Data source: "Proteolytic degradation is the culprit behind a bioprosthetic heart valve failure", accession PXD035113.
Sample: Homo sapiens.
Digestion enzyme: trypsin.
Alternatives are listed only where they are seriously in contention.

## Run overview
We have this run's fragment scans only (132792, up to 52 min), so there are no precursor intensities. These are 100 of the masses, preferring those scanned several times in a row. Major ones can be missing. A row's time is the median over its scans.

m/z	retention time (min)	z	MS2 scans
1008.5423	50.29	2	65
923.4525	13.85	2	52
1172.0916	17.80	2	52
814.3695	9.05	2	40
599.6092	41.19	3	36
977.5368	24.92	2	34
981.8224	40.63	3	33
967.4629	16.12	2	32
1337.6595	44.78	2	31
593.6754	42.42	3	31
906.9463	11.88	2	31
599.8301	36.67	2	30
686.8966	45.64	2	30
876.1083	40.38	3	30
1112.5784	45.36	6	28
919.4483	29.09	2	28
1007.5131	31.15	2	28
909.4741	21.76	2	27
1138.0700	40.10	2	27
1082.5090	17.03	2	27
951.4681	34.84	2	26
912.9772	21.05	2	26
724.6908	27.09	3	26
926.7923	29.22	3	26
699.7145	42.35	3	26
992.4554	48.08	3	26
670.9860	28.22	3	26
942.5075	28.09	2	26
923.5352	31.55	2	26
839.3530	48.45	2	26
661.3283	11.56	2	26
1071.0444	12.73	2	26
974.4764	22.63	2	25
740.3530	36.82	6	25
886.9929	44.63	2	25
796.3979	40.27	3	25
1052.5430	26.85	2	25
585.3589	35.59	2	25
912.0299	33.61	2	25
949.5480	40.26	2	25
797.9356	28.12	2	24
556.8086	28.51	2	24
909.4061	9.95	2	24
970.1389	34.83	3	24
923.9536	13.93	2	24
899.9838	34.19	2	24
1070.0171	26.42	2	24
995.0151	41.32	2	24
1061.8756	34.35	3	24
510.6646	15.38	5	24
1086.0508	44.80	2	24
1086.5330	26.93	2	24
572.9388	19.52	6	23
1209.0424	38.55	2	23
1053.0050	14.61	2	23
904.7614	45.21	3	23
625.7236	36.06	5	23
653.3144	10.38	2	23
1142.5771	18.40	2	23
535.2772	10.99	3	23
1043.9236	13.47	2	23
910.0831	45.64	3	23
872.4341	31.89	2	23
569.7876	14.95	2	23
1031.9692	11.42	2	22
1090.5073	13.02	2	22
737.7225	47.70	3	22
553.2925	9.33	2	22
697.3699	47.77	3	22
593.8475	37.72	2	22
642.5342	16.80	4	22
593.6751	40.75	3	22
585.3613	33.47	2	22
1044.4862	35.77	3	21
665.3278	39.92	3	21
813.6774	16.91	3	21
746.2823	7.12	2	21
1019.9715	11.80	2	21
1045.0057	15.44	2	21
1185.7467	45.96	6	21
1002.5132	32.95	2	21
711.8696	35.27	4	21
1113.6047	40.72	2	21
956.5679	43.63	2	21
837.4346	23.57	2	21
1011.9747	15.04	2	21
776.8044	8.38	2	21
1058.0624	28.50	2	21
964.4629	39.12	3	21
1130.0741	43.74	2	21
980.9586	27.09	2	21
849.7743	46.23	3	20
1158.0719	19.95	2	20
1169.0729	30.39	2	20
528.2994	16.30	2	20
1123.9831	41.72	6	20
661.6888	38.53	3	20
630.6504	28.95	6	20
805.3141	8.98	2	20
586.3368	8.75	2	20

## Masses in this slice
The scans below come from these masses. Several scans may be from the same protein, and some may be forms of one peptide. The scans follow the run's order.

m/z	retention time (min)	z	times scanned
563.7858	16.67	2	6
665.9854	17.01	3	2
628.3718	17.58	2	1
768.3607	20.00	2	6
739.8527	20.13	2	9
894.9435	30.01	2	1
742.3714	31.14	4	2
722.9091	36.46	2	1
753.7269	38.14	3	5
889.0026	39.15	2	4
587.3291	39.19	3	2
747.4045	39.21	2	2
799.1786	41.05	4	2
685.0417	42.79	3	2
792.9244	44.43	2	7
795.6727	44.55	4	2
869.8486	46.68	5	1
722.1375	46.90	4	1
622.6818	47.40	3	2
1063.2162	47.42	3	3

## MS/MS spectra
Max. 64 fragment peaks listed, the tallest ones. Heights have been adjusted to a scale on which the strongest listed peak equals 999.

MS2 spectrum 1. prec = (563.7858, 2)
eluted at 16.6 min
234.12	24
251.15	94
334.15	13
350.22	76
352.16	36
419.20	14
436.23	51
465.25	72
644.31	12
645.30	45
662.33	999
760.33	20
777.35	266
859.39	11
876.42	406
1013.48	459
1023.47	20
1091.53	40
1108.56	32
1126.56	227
First choice: LHVDPENFR (high, 99%)
Protein: Hemoglobin subunit beta (HBB, P68871) (or a close relative)
Annotated peaks: y(3) (436.23) | y(5) (662.33) | y(6) (777.35) | y(7) (876.42) | y(8) (1013.48) | b(2) (251.15) | b(3) (350.22) | b(4) (465.25) | y(3)-NH3 (419.20) | y(5)-H2O (644.31) | y(5)-NH3 (645.30) | y(6)-NH3 (760.33) | y(7)-NH3 (859.39) | p (1126.56) | internal HVD (352.16)

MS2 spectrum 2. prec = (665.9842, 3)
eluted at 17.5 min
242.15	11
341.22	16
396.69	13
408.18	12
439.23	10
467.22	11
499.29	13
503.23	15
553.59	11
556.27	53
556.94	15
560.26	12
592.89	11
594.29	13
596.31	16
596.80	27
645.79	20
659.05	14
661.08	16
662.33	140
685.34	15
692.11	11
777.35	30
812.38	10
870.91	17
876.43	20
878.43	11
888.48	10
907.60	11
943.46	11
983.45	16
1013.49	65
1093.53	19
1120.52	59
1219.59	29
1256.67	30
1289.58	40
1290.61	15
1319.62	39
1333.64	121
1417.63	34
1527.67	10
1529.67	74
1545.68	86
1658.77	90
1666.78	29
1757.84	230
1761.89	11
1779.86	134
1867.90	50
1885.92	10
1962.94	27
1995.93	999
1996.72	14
Against scan 1, this peptide measures about 869.37 Da heavier. Shared peaks include scan 1's y(5), y(6), y(7) and y(8). Moved by the same mass: that scan's b(2) to 1120.52 (b(9) here), b(3) to 1219.59 (b(10) here).
First choice: SELHC(+57.02)DKLHVDPENFR (high, 99%)
Protein: Hemoglobin subunit beta (HBB, P68871) (or a close relative)
Annotated peaks: y(5) (662.33) | y(6) (777.35) | y(7) (876.43) | y(8) (1013.49) | y(13) (1666.78) | y(13)(3+) (556.27) | y(14) (1779.86) | b(8) (983.45) | b(9) (1120.52) | b(10) (1219.59) | p (1995.93)

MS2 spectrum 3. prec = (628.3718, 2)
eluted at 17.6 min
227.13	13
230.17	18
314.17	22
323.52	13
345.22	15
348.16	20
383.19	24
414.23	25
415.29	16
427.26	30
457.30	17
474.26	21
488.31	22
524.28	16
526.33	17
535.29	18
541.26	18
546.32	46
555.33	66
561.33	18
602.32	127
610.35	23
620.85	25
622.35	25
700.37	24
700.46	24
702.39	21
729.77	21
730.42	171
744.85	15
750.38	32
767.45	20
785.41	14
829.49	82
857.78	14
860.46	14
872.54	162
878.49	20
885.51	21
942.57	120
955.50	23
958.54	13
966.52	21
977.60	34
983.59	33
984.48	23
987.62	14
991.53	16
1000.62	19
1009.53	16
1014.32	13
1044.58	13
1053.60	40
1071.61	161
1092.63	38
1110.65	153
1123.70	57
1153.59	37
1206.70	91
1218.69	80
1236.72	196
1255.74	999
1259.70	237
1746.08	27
First choice: ALELVKQEGLR (high, 99%)
Protein: Phospholipid transfer protein (PLTP, P55058)
Annotated peaks: y(3) (345.22) | y(4) (474.26) | y(5) (602.32) | y(6) (730.42) | y(7) (829.49) | y(8) (942.57) | y(9) (1071.61) | b(3) (314.17) | b(4) (427.26) | b(5) (526.33) | y(9)-H2O (1053.60) | p (1255.74)

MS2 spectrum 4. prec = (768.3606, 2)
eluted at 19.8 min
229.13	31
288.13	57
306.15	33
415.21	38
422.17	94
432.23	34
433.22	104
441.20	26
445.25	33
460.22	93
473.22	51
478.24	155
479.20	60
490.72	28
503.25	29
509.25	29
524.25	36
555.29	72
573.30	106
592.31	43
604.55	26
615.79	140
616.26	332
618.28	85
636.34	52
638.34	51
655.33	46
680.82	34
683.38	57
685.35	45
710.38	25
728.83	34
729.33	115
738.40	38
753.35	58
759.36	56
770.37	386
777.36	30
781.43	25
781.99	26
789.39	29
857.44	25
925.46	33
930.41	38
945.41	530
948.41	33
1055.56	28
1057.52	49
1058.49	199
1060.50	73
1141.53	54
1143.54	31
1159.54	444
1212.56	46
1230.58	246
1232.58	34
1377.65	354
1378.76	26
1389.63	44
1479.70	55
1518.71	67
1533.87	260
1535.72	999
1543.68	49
First choice: GTFATLSELH(+57.02)C(+57.02)DK (low, 40%); or GTFATLSELHC(+57.02)D(+57.02)K (very low, 35%); or other (very low, 25%)
Positional isomers that this scan does not fully resolve.
Protein: Hemoglobin subunit beta (HBB, P68871) (or a close relative), if the peptide is right
Annotated peaks for the leading candidate: y(3) (422.17) | y(4) (616.26) | y(5) (729.33) | y(7) (945.41) | y(8) (1058.49) | y(9) (1159.54) | y(10) (1230.58) | y(10)(2+) (615.79) | y(11) (1377.65) | b(3) (306.15) | b(5) (478.24) | b(12) (1389.63) | y(9)-H2O (1141.53) | y(10)-H2O (1212.56) | y(11)-NH3(2+) (680.82) | b(3)-H2O (288.13) | b(5)-H2O (460.22) | b(6)-H2O (573.30) | b(8)-H2O (789.39) | p-H2O(2+) (759.36) | p (1535.72) | internal SELH(+57.02) (524.25)

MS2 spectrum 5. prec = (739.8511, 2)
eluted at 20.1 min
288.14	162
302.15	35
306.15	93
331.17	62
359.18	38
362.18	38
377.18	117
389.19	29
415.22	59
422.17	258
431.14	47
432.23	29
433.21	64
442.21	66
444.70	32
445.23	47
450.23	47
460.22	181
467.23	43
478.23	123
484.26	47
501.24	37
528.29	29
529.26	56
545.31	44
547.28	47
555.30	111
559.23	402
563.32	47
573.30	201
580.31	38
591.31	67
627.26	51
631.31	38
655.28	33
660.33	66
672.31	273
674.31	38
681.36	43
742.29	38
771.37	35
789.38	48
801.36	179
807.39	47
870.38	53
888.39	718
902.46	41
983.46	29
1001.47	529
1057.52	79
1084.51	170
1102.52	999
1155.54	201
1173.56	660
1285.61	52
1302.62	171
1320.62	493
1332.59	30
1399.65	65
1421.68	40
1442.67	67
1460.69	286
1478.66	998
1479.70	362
First choice: GTFATLSELHC(+57.02)DK (high, 99%)
Protein: Hemoglobin subunit beta (HBB, P68871) (or a close relative)
Annotated peaks: y(3) (422.17) | y(4) (559.23) | y(5) (672.31) | y(6) (801.36) | y(7) (888.39) | y(7)(2+) (444.70) | y(8) (1001.47) | y(8)(2+) (501.24) | y(9) (1102.52) | y(10) (1173.56) | y(11) (1320.62) | y(12) (1421.68) | b(3) (306.15) | b(4) (377.18) | b(5) (478.23) | b(6) (591.31) | b(8) (807.39) | b(10) (1057.52) | b(10)(2+) (529.26) | b(12) (1332.59) | y(5)-NH3 (655.28) | y(7)-H2O (870.38) | y(8)-H2O (983.46) | y(9)-H2O (1084.51) | y(10)-H2O (1155.54) | y(11)-H2O (1302.62) | b(3)-H2O (288.14) | b(4)-H2O (359.18) | b(5)-H2O (460.22) | b(6)-H2O (573.30) | b(7)-H2O (660.33) | b(8)-H2O (789.38) | b(9)-H2O (902.46) | a(5) (450.23) | a(6) (563.32) | internal SELH (467.23)

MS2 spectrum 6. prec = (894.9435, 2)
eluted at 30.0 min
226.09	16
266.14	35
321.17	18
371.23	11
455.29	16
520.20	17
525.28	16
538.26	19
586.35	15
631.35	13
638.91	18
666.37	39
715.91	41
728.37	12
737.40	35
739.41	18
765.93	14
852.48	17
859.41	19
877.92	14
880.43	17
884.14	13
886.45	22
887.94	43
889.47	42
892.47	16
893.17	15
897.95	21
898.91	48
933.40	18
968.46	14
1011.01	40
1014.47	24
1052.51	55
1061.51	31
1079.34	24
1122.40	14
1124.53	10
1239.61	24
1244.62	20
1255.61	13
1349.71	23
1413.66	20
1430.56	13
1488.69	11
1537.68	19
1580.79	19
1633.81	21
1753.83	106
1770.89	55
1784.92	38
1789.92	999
First choice: AHGSSILAC(+57.02)APLYSWR (fairly high, 90%)
Protein: Integrin alpha-5 (ITGA5, P08648)
Annotated peaks: y(7) (892.47) | y(8) (1052.51) | y(11) (1349.71) | y(14) (1580.79) | y(15)(2+) (859.41) | b(7) (666.37) | b(8) (737.40) | b(10) (968.46)

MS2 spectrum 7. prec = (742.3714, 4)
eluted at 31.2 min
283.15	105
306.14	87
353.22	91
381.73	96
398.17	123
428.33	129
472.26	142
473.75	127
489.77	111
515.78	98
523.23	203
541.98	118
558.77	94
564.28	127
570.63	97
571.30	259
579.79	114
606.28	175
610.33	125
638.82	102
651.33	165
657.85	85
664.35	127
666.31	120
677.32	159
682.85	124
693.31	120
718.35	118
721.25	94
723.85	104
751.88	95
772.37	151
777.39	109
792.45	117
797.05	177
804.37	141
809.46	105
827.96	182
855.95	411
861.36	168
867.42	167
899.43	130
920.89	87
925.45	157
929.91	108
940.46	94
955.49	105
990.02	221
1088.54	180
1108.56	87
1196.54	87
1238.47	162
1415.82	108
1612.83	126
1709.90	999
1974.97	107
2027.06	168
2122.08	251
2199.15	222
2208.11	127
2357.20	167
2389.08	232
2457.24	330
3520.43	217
First choice: YYALVC(+57.02)YGPGIPISTLHDGRTDQEIK (low, 60%); or other (low, 40%)
Protein: Prolyl endopeptidase FAP (FAP, Q12884), if the peptide is right
Annotated peaks: y(8)(2+) (473.75) | y(14) (1612.83) | y(15) (1709.90) | y(15)(3+) (570.63) | y(21) (2357.20) | b(3) (398.17) | b(5) (610.33) | b(20)-H2O(2+) (1108.56)

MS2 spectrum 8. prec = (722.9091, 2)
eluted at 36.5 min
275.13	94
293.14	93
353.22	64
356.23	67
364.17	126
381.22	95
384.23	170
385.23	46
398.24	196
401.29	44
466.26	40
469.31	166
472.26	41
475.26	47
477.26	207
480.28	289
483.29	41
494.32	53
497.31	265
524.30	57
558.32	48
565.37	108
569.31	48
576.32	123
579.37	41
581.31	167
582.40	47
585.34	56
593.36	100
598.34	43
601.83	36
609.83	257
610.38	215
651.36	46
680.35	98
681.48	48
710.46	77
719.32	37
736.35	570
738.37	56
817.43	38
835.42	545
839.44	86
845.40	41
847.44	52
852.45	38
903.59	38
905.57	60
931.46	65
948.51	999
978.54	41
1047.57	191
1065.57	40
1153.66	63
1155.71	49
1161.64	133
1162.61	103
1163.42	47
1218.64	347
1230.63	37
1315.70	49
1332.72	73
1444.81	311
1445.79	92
First choice: LLGNVLVC(+57.02)VLAHH (high, 99%)
Protein: Hemoglobin subunit beta (HBB, P68871) (or a close relative)
Annotated peaks: y(2) (293.14) | y(3) (364.17) | y(4) (477.26) | y(5) (576.32) | y(6) (736.35) | y(7) (835.42) | y(8) (948.51) | y(9) (1047.57) | y(10) (1161.64) | y(10)(2+) (581.31) | y(11) (1218.64) | y(11)(2+) (609.83) | b(4) (398.24) | b(5) (497.31) | b(6) (610.38) | y(2)-H2O (275.13) | b(4)-NH3 (381.22) | b(5)-NH3 (480.28) | b(6)-NH3 (593.36) | b(8)-NH3 (852.45) | a(5) (469.31) | a(6) (582.40) | p (1444.81) | internal VLVC(+57.02) (472.26)

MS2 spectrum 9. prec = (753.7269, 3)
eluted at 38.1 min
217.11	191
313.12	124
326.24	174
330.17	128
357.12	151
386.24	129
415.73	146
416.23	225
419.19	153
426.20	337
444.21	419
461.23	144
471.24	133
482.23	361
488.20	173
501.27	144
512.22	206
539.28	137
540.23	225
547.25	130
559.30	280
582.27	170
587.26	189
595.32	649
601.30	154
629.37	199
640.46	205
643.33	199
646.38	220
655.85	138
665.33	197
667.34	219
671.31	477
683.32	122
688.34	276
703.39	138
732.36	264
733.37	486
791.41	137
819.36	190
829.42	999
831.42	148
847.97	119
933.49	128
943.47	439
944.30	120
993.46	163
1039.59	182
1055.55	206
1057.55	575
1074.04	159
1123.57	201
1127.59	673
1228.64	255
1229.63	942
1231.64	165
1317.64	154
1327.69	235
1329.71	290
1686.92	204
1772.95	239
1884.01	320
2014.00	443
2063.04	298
First choice: LMNESLMLVTALNPHIGYDK (fairly high, 90%)
Protein: Fumarate hydratase, mitochondrial (FH, P07954)
Annotated peaks: y(4) (482.23) | y(6) (732.36) | y(7) (829.42) | y(8) (943.47) | y(10) (1127.59) | y(11) (1228.64) | y(12) (1327.69) | b(6) (688.34) | b(7) (819.36) | y(12)-NH3(2+) (655.85) | b(6)-NH3 (671.31) | internal ESL (330.17) | internal NESL (444.21) | internal HIGY (471.24) | internal PHIGYD (683.32)

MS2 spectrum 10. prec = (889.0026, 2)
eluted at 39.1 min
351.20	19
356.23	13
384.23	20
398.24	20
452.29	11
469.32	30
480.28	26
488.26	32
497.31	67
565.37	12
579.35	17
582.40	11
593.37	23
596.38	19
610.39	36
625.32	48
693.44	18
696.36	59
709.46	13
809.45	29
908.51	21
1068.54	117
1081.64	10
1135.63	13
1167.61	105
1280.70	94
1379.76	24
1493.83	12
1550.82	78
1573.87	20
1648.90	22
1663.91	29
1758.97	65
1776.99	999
Relative to scan 8, this peptide measures about 332.19 Da heavier. The peaks in common include that scan's b(4), b(5) and b(6). Shifted by that mass: scan 8's y(2) to 625.32 (y(5) here), y(3) to 696.36 (y(6) here), y(4) to 809.45 (y(7) here), y(5) to 908.51 (y(8) here), y(6) to 1068.54 (y(9) here).
First choice: LLGNVLVC(+57.02)VLAHHFGK (high, 99%)
Protein: Hemoglobin subunit beta (HBB, P68871) (or a close relative)
Annotated peaks: y(3) (351.20) | y(4) (488.26) | y(5) (625.32) | y(6) (696.36) | y(7) (809.45) | y(8) (908.51) | y(9) (1068.54) | y(10) (1167.61) | y(11) (1280.70) | y(12) (1379.76) | y(14) (1550.82) | y(15) (1663.91) | b(4) (398.24) | b(5) (497.31) | b(6) (610.39) | b(7) (709.46) | b(10) (1081.64) | b(14) (1573.87) | b(5)-NH3 (480.28) | b(6)-NH3 (593.37) | a(5) (469.32) | a(6) (582.40) | p (1776.99) | internal LGNV (384.23)

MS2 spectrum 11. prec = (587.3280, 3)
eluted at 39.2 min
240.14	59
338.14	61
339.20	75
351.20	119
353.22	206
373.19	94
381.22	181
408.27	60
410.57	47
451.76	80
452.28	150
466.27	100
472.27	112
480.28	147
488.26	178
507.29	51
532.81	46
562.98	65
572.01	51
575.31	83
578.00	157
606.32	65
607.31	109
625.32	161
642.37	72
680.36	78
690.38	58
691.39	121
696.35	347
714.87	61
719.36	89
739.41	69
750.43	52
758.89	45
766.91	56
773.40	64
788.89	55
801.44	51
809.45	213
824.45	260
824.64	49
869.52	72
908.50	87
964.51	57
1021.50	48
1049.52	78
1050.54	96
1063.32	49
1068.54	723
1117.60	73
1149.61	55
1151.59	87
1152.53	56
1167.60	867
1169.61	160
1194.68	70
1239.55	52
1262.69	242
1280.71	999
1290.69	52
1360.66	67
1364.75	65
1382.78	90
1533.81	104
Against scan 10, this peptide measures about 17.03 Da lighter. Recurring here: scan 10's y(4), y(5), y(6), y(7), y(8), y(9), y(10) and y(11). Moved by the same mass: scan 10's b(4) to 381.22, b(5) to 480.28, y(14) to 1533.81.
First choice: LLGN(-17.03)VLVC(+57.02)VLAHHFGK (medium, 70%); or other (very low, 30%)
Protein: Hemoglobin subunit beta (HBB, P68871) (or a close relative), if the peptide is right
Annotated peaks: y(3) (351.20) | y(4) (488.26) | y(5) (625.32) | y(6) (696.35) | y(7) (809.45) | y(8) (908.50) | y(9) (1068.54) | y(10) (1167.60) | y(11) (1280.71) | y(12)(2+) (690.38) | y(14) (1533.81) | b(4) (381.22) | b(5) (480.28) | y(14)-NH3(2+) (758.89) | a(4) (353.22)

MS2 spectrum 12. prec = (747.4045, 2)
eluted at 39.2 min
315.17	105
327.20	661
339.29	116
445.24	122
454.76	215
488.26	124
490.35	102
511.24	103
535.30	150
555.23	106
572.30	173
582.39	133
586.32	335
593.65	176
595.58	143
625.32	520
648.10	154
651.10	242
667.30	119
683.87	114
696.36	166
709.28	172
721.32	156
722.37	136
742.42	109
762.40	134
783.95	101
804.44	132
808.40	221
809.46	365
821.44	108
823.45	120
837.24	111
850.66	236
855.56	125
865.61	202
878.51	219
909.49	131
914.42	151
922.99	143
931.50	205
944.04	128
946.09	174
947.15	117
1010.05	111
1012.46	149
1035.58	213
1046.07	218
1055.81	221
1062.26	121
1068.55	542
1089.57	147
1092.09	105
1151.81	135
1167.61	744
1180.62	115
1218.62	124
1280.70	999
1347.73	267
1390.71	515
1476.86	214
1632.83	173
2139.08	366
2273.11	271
Against scan 10, this peptide measures about 283.20 Da lighter. Recurring here: scan 10's y(4), y(5), y(6), y(7), y(9), y(10) and y(11). Shifted by that mass: that scan's b(6) to 327.20 (b(3) here).
First choice: NVLVC(+57.02)VLAHHFGK (high, 99%)
Protein: Hemoglobin subunit beta (HBB, P68871) (or a close relative)
Annotated peaks: y(4) (488.26) | y(5) (625.32) | y(6) (696.36) | y(7) (809.46) | y(8)(2+) (454.76) | y(9) (1068.55) | y(10) (1167.61) | y(11) (1280.70) | b(3) (327.20) | b(10)(2+) (572.30) | b(12) (1347.73)

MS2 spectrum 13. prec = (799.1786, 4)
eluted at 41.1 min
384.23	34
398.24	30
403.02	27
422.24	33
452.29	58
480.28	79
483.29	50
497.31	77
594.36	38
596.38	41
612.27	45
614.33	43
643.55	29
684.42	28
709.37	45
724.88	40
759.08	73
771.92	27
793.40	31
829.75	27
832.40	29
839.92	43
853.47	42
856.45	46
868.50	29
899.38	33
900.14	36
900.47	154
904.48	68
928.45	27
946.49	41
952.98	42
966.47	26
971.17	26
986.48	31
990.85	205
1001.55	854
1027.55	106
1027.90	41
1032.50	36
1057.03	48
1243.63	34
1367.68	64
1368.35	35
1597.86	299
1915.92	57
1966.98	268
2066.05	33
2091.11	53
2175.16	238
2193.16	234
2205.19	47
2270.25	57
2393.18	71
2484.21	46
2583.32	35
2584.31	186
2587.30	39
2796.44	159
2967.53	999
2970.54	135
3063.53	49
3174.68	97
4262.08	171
First choice: LLGNVLVC(+57.02)VLAHH(+57.02)FGKEFTPPVQAAYQK (very low, 15%); or LLGNVLVC(+57.02)VLAHHFGK(+57.02)EFTPPVQAAYQK (very low, 10%); or LLGNVLVC(+57.02)VLAHHFGKE(+57.02)FTPPVQAAYQK (very low, 5%); or other (medium, 70%)
Positional isomers that this scan does not fully resolve.
Protein: Hemoglobin subunit beta (HBB, P68871) (or a close relative), if the peptide is right
Annotated peaks for the leading candidate: y(8) (904.48) | y(9) (1001.55) | y(16)(2+) (952.98) | y(18)(2+) (1057.03) | y(22) (2584.31) | y(24) (2796.44) | y(26) (2967.53) | y(27)(3+) (1027.55) | b(4) (398.24) | b(5) (497.31) | b(19) (2193.16) | b(5)-NH3 (480.28) | b(19)-H2O (2175.16) | internal PPVQ (422.24)

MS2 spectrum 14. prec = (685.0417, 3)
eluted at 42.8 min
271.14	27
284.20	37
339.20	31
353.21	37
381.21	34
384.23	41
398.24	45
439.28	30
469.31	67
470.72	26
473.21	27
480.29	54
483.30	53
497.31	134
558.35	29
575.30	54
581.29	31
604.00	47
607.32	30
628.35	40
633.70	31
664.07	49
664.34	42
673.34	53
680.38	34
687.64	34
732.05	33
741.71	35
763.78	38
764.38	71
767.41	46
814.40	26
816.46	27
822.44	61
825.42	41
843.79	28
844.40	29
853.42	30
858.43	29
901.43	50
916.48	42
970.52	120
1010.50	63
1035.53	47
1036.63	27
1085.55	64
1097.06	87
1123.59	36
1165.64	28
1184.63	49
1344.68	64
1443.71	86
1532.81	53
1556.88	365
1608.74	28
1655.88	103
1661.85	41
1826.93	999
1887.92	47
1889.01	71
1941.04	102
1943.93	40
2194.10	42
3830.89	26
Compared with scan 10, the neutral mass is about 276.11 Da heavier. The peaks in common include scan 10's b(4) and b(5). Moved by the same mass: that scan's y(4) to 764.38 (y(6) here), y(5) to 901.43 (y(7) here), y(7) to 1085.55 (y(9) here), y(8) to 1184.63 (y(10) here), y(9) to 1344.68 (y(11) here).
First choice: LLGNVLVC(+57.02)VLAHHFGKEF (high, 99%)
Protein: Hemoglobin subunit beta (HBB, P68871) (or a close relative)
Annotated peaks: y(6) (764.38) | y(7) (901.43) | y(9) (1085.55) | y(10) (1184.63) | y(11) (1344.68) | y(12) (1443.71) | y(14) (1655.88) | y(16) (1826.93) | y(17)(2+) (970.52) | b(3) (284.20) | b(4) (398.24) | b(5) (497.31) | b(4)-NH3 (381.21) | b(5)-NH3 (480.29) | a(5) (469.31) | internal GNV (271.14)

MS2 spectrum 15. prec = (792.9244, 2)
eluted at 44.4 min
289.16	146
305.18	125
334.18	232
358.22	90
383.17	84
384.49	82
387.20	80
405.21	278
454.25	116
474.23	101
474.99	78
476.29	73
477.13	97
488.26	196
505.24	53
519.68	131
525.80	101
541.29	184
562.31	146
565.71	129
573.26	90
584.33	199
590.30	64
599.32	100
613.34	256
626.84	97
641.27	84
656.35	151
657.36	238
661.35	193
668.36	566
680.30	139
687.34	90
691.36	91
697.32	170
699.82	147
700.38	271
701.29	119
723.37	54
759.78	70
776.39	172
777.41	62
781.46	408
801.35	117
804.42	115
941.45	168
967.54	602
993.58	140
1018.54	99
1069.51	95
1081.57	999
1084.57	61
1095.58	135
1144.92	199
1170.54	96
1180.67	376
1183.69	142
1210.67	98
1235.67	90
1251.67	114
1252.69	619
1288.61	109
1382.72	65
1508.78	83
First choice: SVFAVNWISYLASK (high, 99%)
Protein: Prolyl endopeptidase FAP (FAP, Q12884)
Annotated peaks: y(3) (305.18) | y(6) (668.36) | y(9) (1081.57) | y(9)(2+) (541.29) | y(11) (1251.67) | b(3) (334.18) | b(4) (405.21) | y(12)-NH3(2+) (691.36) | b(4)-H2O (387.20)

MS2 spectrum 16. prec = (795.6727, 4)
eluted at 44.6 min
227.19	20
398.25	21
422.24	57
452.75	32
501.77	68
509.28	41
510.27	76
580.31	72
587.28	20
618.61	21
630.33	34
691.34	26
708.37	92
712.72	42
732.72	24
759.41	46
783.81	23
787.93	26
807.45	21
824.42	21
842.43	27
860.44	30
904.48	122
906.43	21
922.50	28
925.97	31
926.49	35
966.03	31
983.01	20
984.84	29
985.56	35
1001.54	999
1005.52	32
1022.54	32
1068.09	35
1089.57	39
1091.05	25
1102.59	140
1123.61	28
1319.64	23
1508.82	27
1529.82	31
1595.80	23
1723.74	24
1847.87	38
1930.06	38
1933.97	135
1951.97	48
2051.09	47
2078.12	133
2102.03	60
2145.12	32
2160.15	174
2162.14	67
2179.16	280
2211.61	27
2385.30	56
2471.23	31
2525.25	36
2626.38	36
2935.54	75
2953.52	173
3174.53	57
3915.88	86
First choice: (+43.01)-LLGNVLVC(+57.02)VLAHHFGKEFTPPVQAAYQK (very low, 20%); or LLGNVLVC(+57.02)VLAHHFGK(+43.01)EFTPPVQAAYQK (very low, 15%); or other (medium, 65%)
Positional isomers that this scan does not fully resolve.
Protein: Hemoglobin subunit beta (HBB, P68871) (or a close relative), if the peptide is right
Annotated peaks for the leading candidate: y(4) (509.28) | y(5) (580.31) | y(6) (708.37) | y(7) (807.45) | y(8) (904.48) | y(8)(2+) (452.75) | y(9) (1001.54) | y(10) (1102.59) | b(17)(2+) (966.03) | b(18) (2078.12) | b(19) (2179.16) | b(20)(3+) (759.41) | y(6)-NH3 (691.34) | b(19)-NH3 (2162.14) | internal PPVQ (422.24) | internal PVQAAY (630.33)

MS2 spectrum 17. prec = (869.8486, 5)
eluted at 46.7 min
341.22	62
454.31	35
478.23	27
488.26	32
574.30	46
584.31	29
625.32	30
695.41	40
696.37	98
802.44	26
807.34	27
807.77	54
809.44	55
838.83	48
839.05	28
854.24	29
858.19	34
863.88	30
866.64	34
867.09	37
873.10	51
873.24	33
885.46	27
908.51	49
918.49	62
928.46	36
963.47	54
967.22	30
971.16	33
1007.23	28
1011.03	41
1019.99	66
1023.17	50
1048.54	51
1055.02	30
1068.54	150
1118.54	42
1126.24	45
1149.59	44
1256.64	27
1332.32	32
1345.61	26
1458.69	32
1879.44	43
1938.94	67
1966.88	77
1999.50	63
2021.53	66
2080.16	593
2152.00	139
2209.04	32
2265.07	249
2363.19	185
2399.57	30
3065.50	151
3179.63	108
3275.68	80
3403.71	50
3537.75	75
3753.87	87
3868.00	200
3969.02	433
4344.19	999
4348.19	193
First choice: GTFATLSELHC(+57.02)DKLHVDPENFRLLGNVLVC(+57.02)VLAHHFGK with an M+1 precursor (low, 45%); or GTFATLSELHC(+57.02)DKLHVDPENFRLLGN(+0.98)VLVC(+57.02)VLAHHFGK (very low, 20%); or GTFATLSELHC(+57.02)DKLHVDPEN(+0.98)FRLLGNVLVC(+57.02)VLAHHFGK (very low, 20%)
The 1 Da shift has two readings: isotope or deamidation.
Protein: Hemoglobin subunit beta (HBB, P68871) (or a close relative)
Annotated peaks for the leading candidate: y(4) (488.26) | y(5) (625.32) | y(6) (696.37) | y(7) (809.44) | y(8) (908.51) | y(9) (1068.54) | y(10)(2+) (584.31) | y(18) (2080.16) | y(32) (3753.87) | b(5) (478.23) | b(20) (2265.07) | p (4344.19)

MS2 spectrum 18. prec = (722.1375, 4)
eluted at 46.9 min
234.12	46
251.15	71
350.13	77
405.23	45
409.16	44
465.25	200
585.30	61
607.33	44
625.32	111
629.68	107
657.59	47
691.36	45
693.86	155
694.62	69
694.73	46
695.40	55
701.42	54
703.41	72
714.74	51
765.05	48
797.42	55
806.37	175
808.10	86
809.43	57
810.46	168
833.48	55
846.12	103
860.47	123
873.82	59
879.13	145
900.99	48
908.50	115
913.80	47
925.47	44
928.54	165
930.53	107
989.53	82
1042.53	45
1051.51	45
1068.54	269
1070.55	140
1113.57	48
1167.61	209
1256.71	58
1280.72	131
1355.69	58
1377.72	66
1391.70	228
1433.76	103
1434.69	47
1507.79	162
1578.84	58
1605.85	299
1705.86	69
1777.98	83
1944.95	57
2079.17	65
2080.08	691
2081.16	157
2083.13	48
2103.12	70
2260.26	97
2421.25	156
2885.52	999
Against scan 10, the neutral mass is about 1108.53 Da heavier. Recurring here: scan 10's y(5), y(7), y(8), y(9) and y(10). Moved by the same mass: scan 10's b(5) to 1605.85 (b(14) here).
First choice: LHVDPEN(+0.98)FRLLGNVLVC(+57.02)VLAHHFGK (medium, 80%); or LHVDPENFRLLGN(+0.98)VLVC(+57.02)VLAHHFGK (very low, 10%); or other (very low, 10%)
Positional isomers that this scan does not fully resolve.
Protein: Hemoglobin subunit beta (HBB, P68871) (or a close relative)
Annotated peaks for the leading candidate: y(5) (625.32) | y(7) (809.43) | y(7)(2+) (405.23) | y(8) (908.50) | y(9) (1068.54) | y(10) (1167.61) | y(21) (2421.25) | y(22)(3+) (846.12) | y(23)(3+) (879.13) | y(24)(4+) (693.86) | b(2) (251.15) | b(4) (465.25) | b(7) (806.37) | b(14) (1605.85) | b(17)(2+) (989.53) | b(24)(3+) (913.80) | y(9)-NH3 (1051.51) | y(24)-H2O(2+) (1377.72) | b(16)-NH3(2+) (900.99) | p (2885.52)

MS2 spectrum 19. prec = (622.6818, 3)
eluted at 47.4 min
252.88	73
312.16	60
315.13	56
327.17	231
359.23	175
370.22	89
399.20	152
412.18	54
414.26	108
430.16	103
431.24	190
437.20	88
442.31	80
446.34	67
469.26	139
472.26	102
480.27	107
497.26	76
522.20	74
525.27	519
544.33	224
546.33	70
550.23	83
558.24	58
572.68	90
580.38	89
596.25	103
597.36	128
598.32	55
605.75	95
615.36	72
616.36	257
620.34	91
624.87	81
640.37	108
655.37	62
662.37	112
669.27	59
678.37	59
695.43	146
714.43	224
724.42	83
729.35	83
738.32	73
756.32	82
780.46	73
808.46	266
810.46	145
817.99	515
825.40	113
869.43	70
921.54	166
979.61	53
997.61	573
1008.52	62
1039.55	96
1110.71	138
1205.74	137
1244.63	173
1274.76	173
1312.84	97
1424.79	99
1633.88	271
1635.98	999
First choice: AC(+57.02)PLDQAIGLLVAIFHK (high, 99%)
Protein: Protein S100-A6 (S100A6, P06703)
Annotated peaks: y(3) (431.24) | y(4) (544.33) | y(5) (615.36) | y(6) (714.43) | y(7)(2+) (414.26) | y(9) (997.61) | y(10) (1110.71) | y(15)(2+) (817.99) | b(8) (869.43) | y(5)-NH3 (598.32) | b(7)-H2O (738.32) | internal DQA (315.13) | internal AIFH (469.26)

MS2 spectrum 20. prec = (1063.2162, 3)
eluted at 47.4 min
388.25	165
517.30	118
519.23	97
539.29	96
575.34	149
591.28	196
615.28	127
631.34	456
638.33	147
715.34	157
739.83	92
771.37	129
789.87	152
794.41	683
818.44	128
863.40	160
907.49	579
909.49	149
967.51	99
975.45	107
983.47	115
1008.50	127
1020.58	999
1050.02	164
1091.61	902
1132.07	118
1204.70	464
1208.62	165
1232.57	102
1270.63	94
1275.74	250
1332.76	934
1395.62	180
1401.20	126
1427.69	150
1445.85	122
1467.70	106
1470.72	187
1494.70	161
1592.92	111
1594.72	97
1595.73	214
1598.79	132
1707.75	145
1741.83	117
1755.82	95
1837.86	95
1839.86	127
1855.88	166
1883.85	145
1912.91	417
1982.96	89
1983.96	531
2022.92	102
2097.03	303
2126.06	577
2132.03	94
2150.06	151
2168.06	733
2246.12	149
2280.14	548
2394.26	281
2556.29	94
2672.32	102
First choice: NKDQEVNFQEYVTFLGALALIYNEALKG (high, 98%)
Protein: Protein S100-A6 (S100A6, P06703)
Annotated peaks: y(4) (388.25) | y(5) (517.30) | y(6) (631.34) | y(7) (794.41) | y(8) (907.49) | y(9) (1020.58) | y(10) (1091.61) | y(11) (1204.70) | y(12) (1275.74) | y(13) (1332.76) | y(14) (1445.85) | y(15) (1592.92) | b(5) (615.28) | b(8) (975.45) | b(10) (1232.57) | b(11) (1395.62) | b(12) (1494.70) | b(13) (1595.73) | b(15) (1855.88) | b(16) (1912.91) | b(17) (1983.96) | b(18) (2097.03) | b(19) (2168.06) | b(21) (2394.26) | y(23)-NH3 (2556.29) | b(14)-NH3(2+) (863.40) | b(15)-H2O (1837.86) | b(17)-H2O(2+) (983.47) | b(19)-H2O (2150.06) | b(20)-H2O(2+) (1132.07) | b(22)-NH3(2+) (1270.63) | b(25)-NH3(2+) (1427.69)

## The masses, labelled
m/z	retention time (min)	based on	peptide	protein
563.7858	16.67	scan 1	LHVDPENFR	HBB (or a close relative)
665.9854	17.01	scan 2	SELHC(+57.02)DKLHVDPENFR	HBB (or a close relative)
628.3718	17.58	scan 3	ALELVKQEGLR	PLTP
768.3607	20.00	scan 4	GTFATLSELH(+57.02)C(+57.02)DK (only a guess)	HBB (or a close relative), if the peptide is right
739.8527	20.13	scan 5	GTFATLSELHC(+57.02)DK	HBB (or a close relative)
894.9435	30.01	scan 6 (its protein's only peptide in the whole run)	AHGSSILAC(+57.02)APLYSWR	ITGA5 (rests on one peptide)
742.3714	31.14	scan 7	YYALVC(+57.02)YGPGIPISTLHDGRTDQEIK (uncertain)	FAP, if the peptide is right
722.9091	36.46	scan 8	LLGNVLVC(+57.02)VLAHH	HBB (or a close relative)
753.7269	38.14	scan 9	LMNESLMLVTALNPHIGYDK	FH
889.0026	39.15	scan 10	LLGNVLVC(+57.02)VLAHHFGK	HBB (or a close relative)
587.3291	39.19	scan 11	LLGN(-17.03)VLVC(+57.02)VLAHHFGK (uncertain)	HBB (or a close relative), if the peptide is right
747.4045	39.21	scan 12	NVLVC(+57.02)VLAHHFGK	HBB (or a close relative)
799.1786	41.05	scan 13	LLGNVLVC(+57.02)VLAHH(+57.02)FGKEFTPPVQAAYQK (only a guess)	HBB (or a close relative), if the peptide is right
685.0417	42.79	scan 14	LLGNVLVC(+57.02)VLAHHFGKEF	HBB (or a close relative)
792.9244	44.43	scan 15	SVFAVNWISYLASK	FAP
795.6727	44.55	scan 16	(+43.01)-LLGNVLVC(+57.02)VLAHHFGKEFTPPVQAAYQK (only a guess)	HBB (or a close relative), if the peptide is right
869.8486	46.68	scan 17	GTFATLSELHC(+57.02)DKLHVDPENFRLLGNVLVC(+57.02)VLAHHFGK with an M+1 precursor (uncertain)	HBB (or a close relative)
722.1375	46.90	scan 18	LHVDPEN(+0.98)FRLLGNVLVC(+57.02)VLAHHFGK (site uncertain)	HBB (or a close relative)
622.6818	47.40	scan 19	AC(+57.02)PLDQAIGLLVAIFHK	S100A6
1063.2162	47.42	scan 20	NKDQEVNFQEYVTFLGALALIYNEALKG	S100A6

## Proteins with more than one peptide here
- Scans 1, 2, 5, 8, 10, 12, 14, 17 and 18: 9 peptides of Hemoglobin subunit beta (HBB, P68871). These scans cover residues 84-123 of its 147 residues. 2 of the peptides could also come from a close relative. Scans 4, 11, 13 and 16 may belong here too.
- Scans 19 and 20: 2 peptides of Protein S100-A6 (S100A6, P06703). These scans cover residues 2-18 and 63-90 of its 90 residues.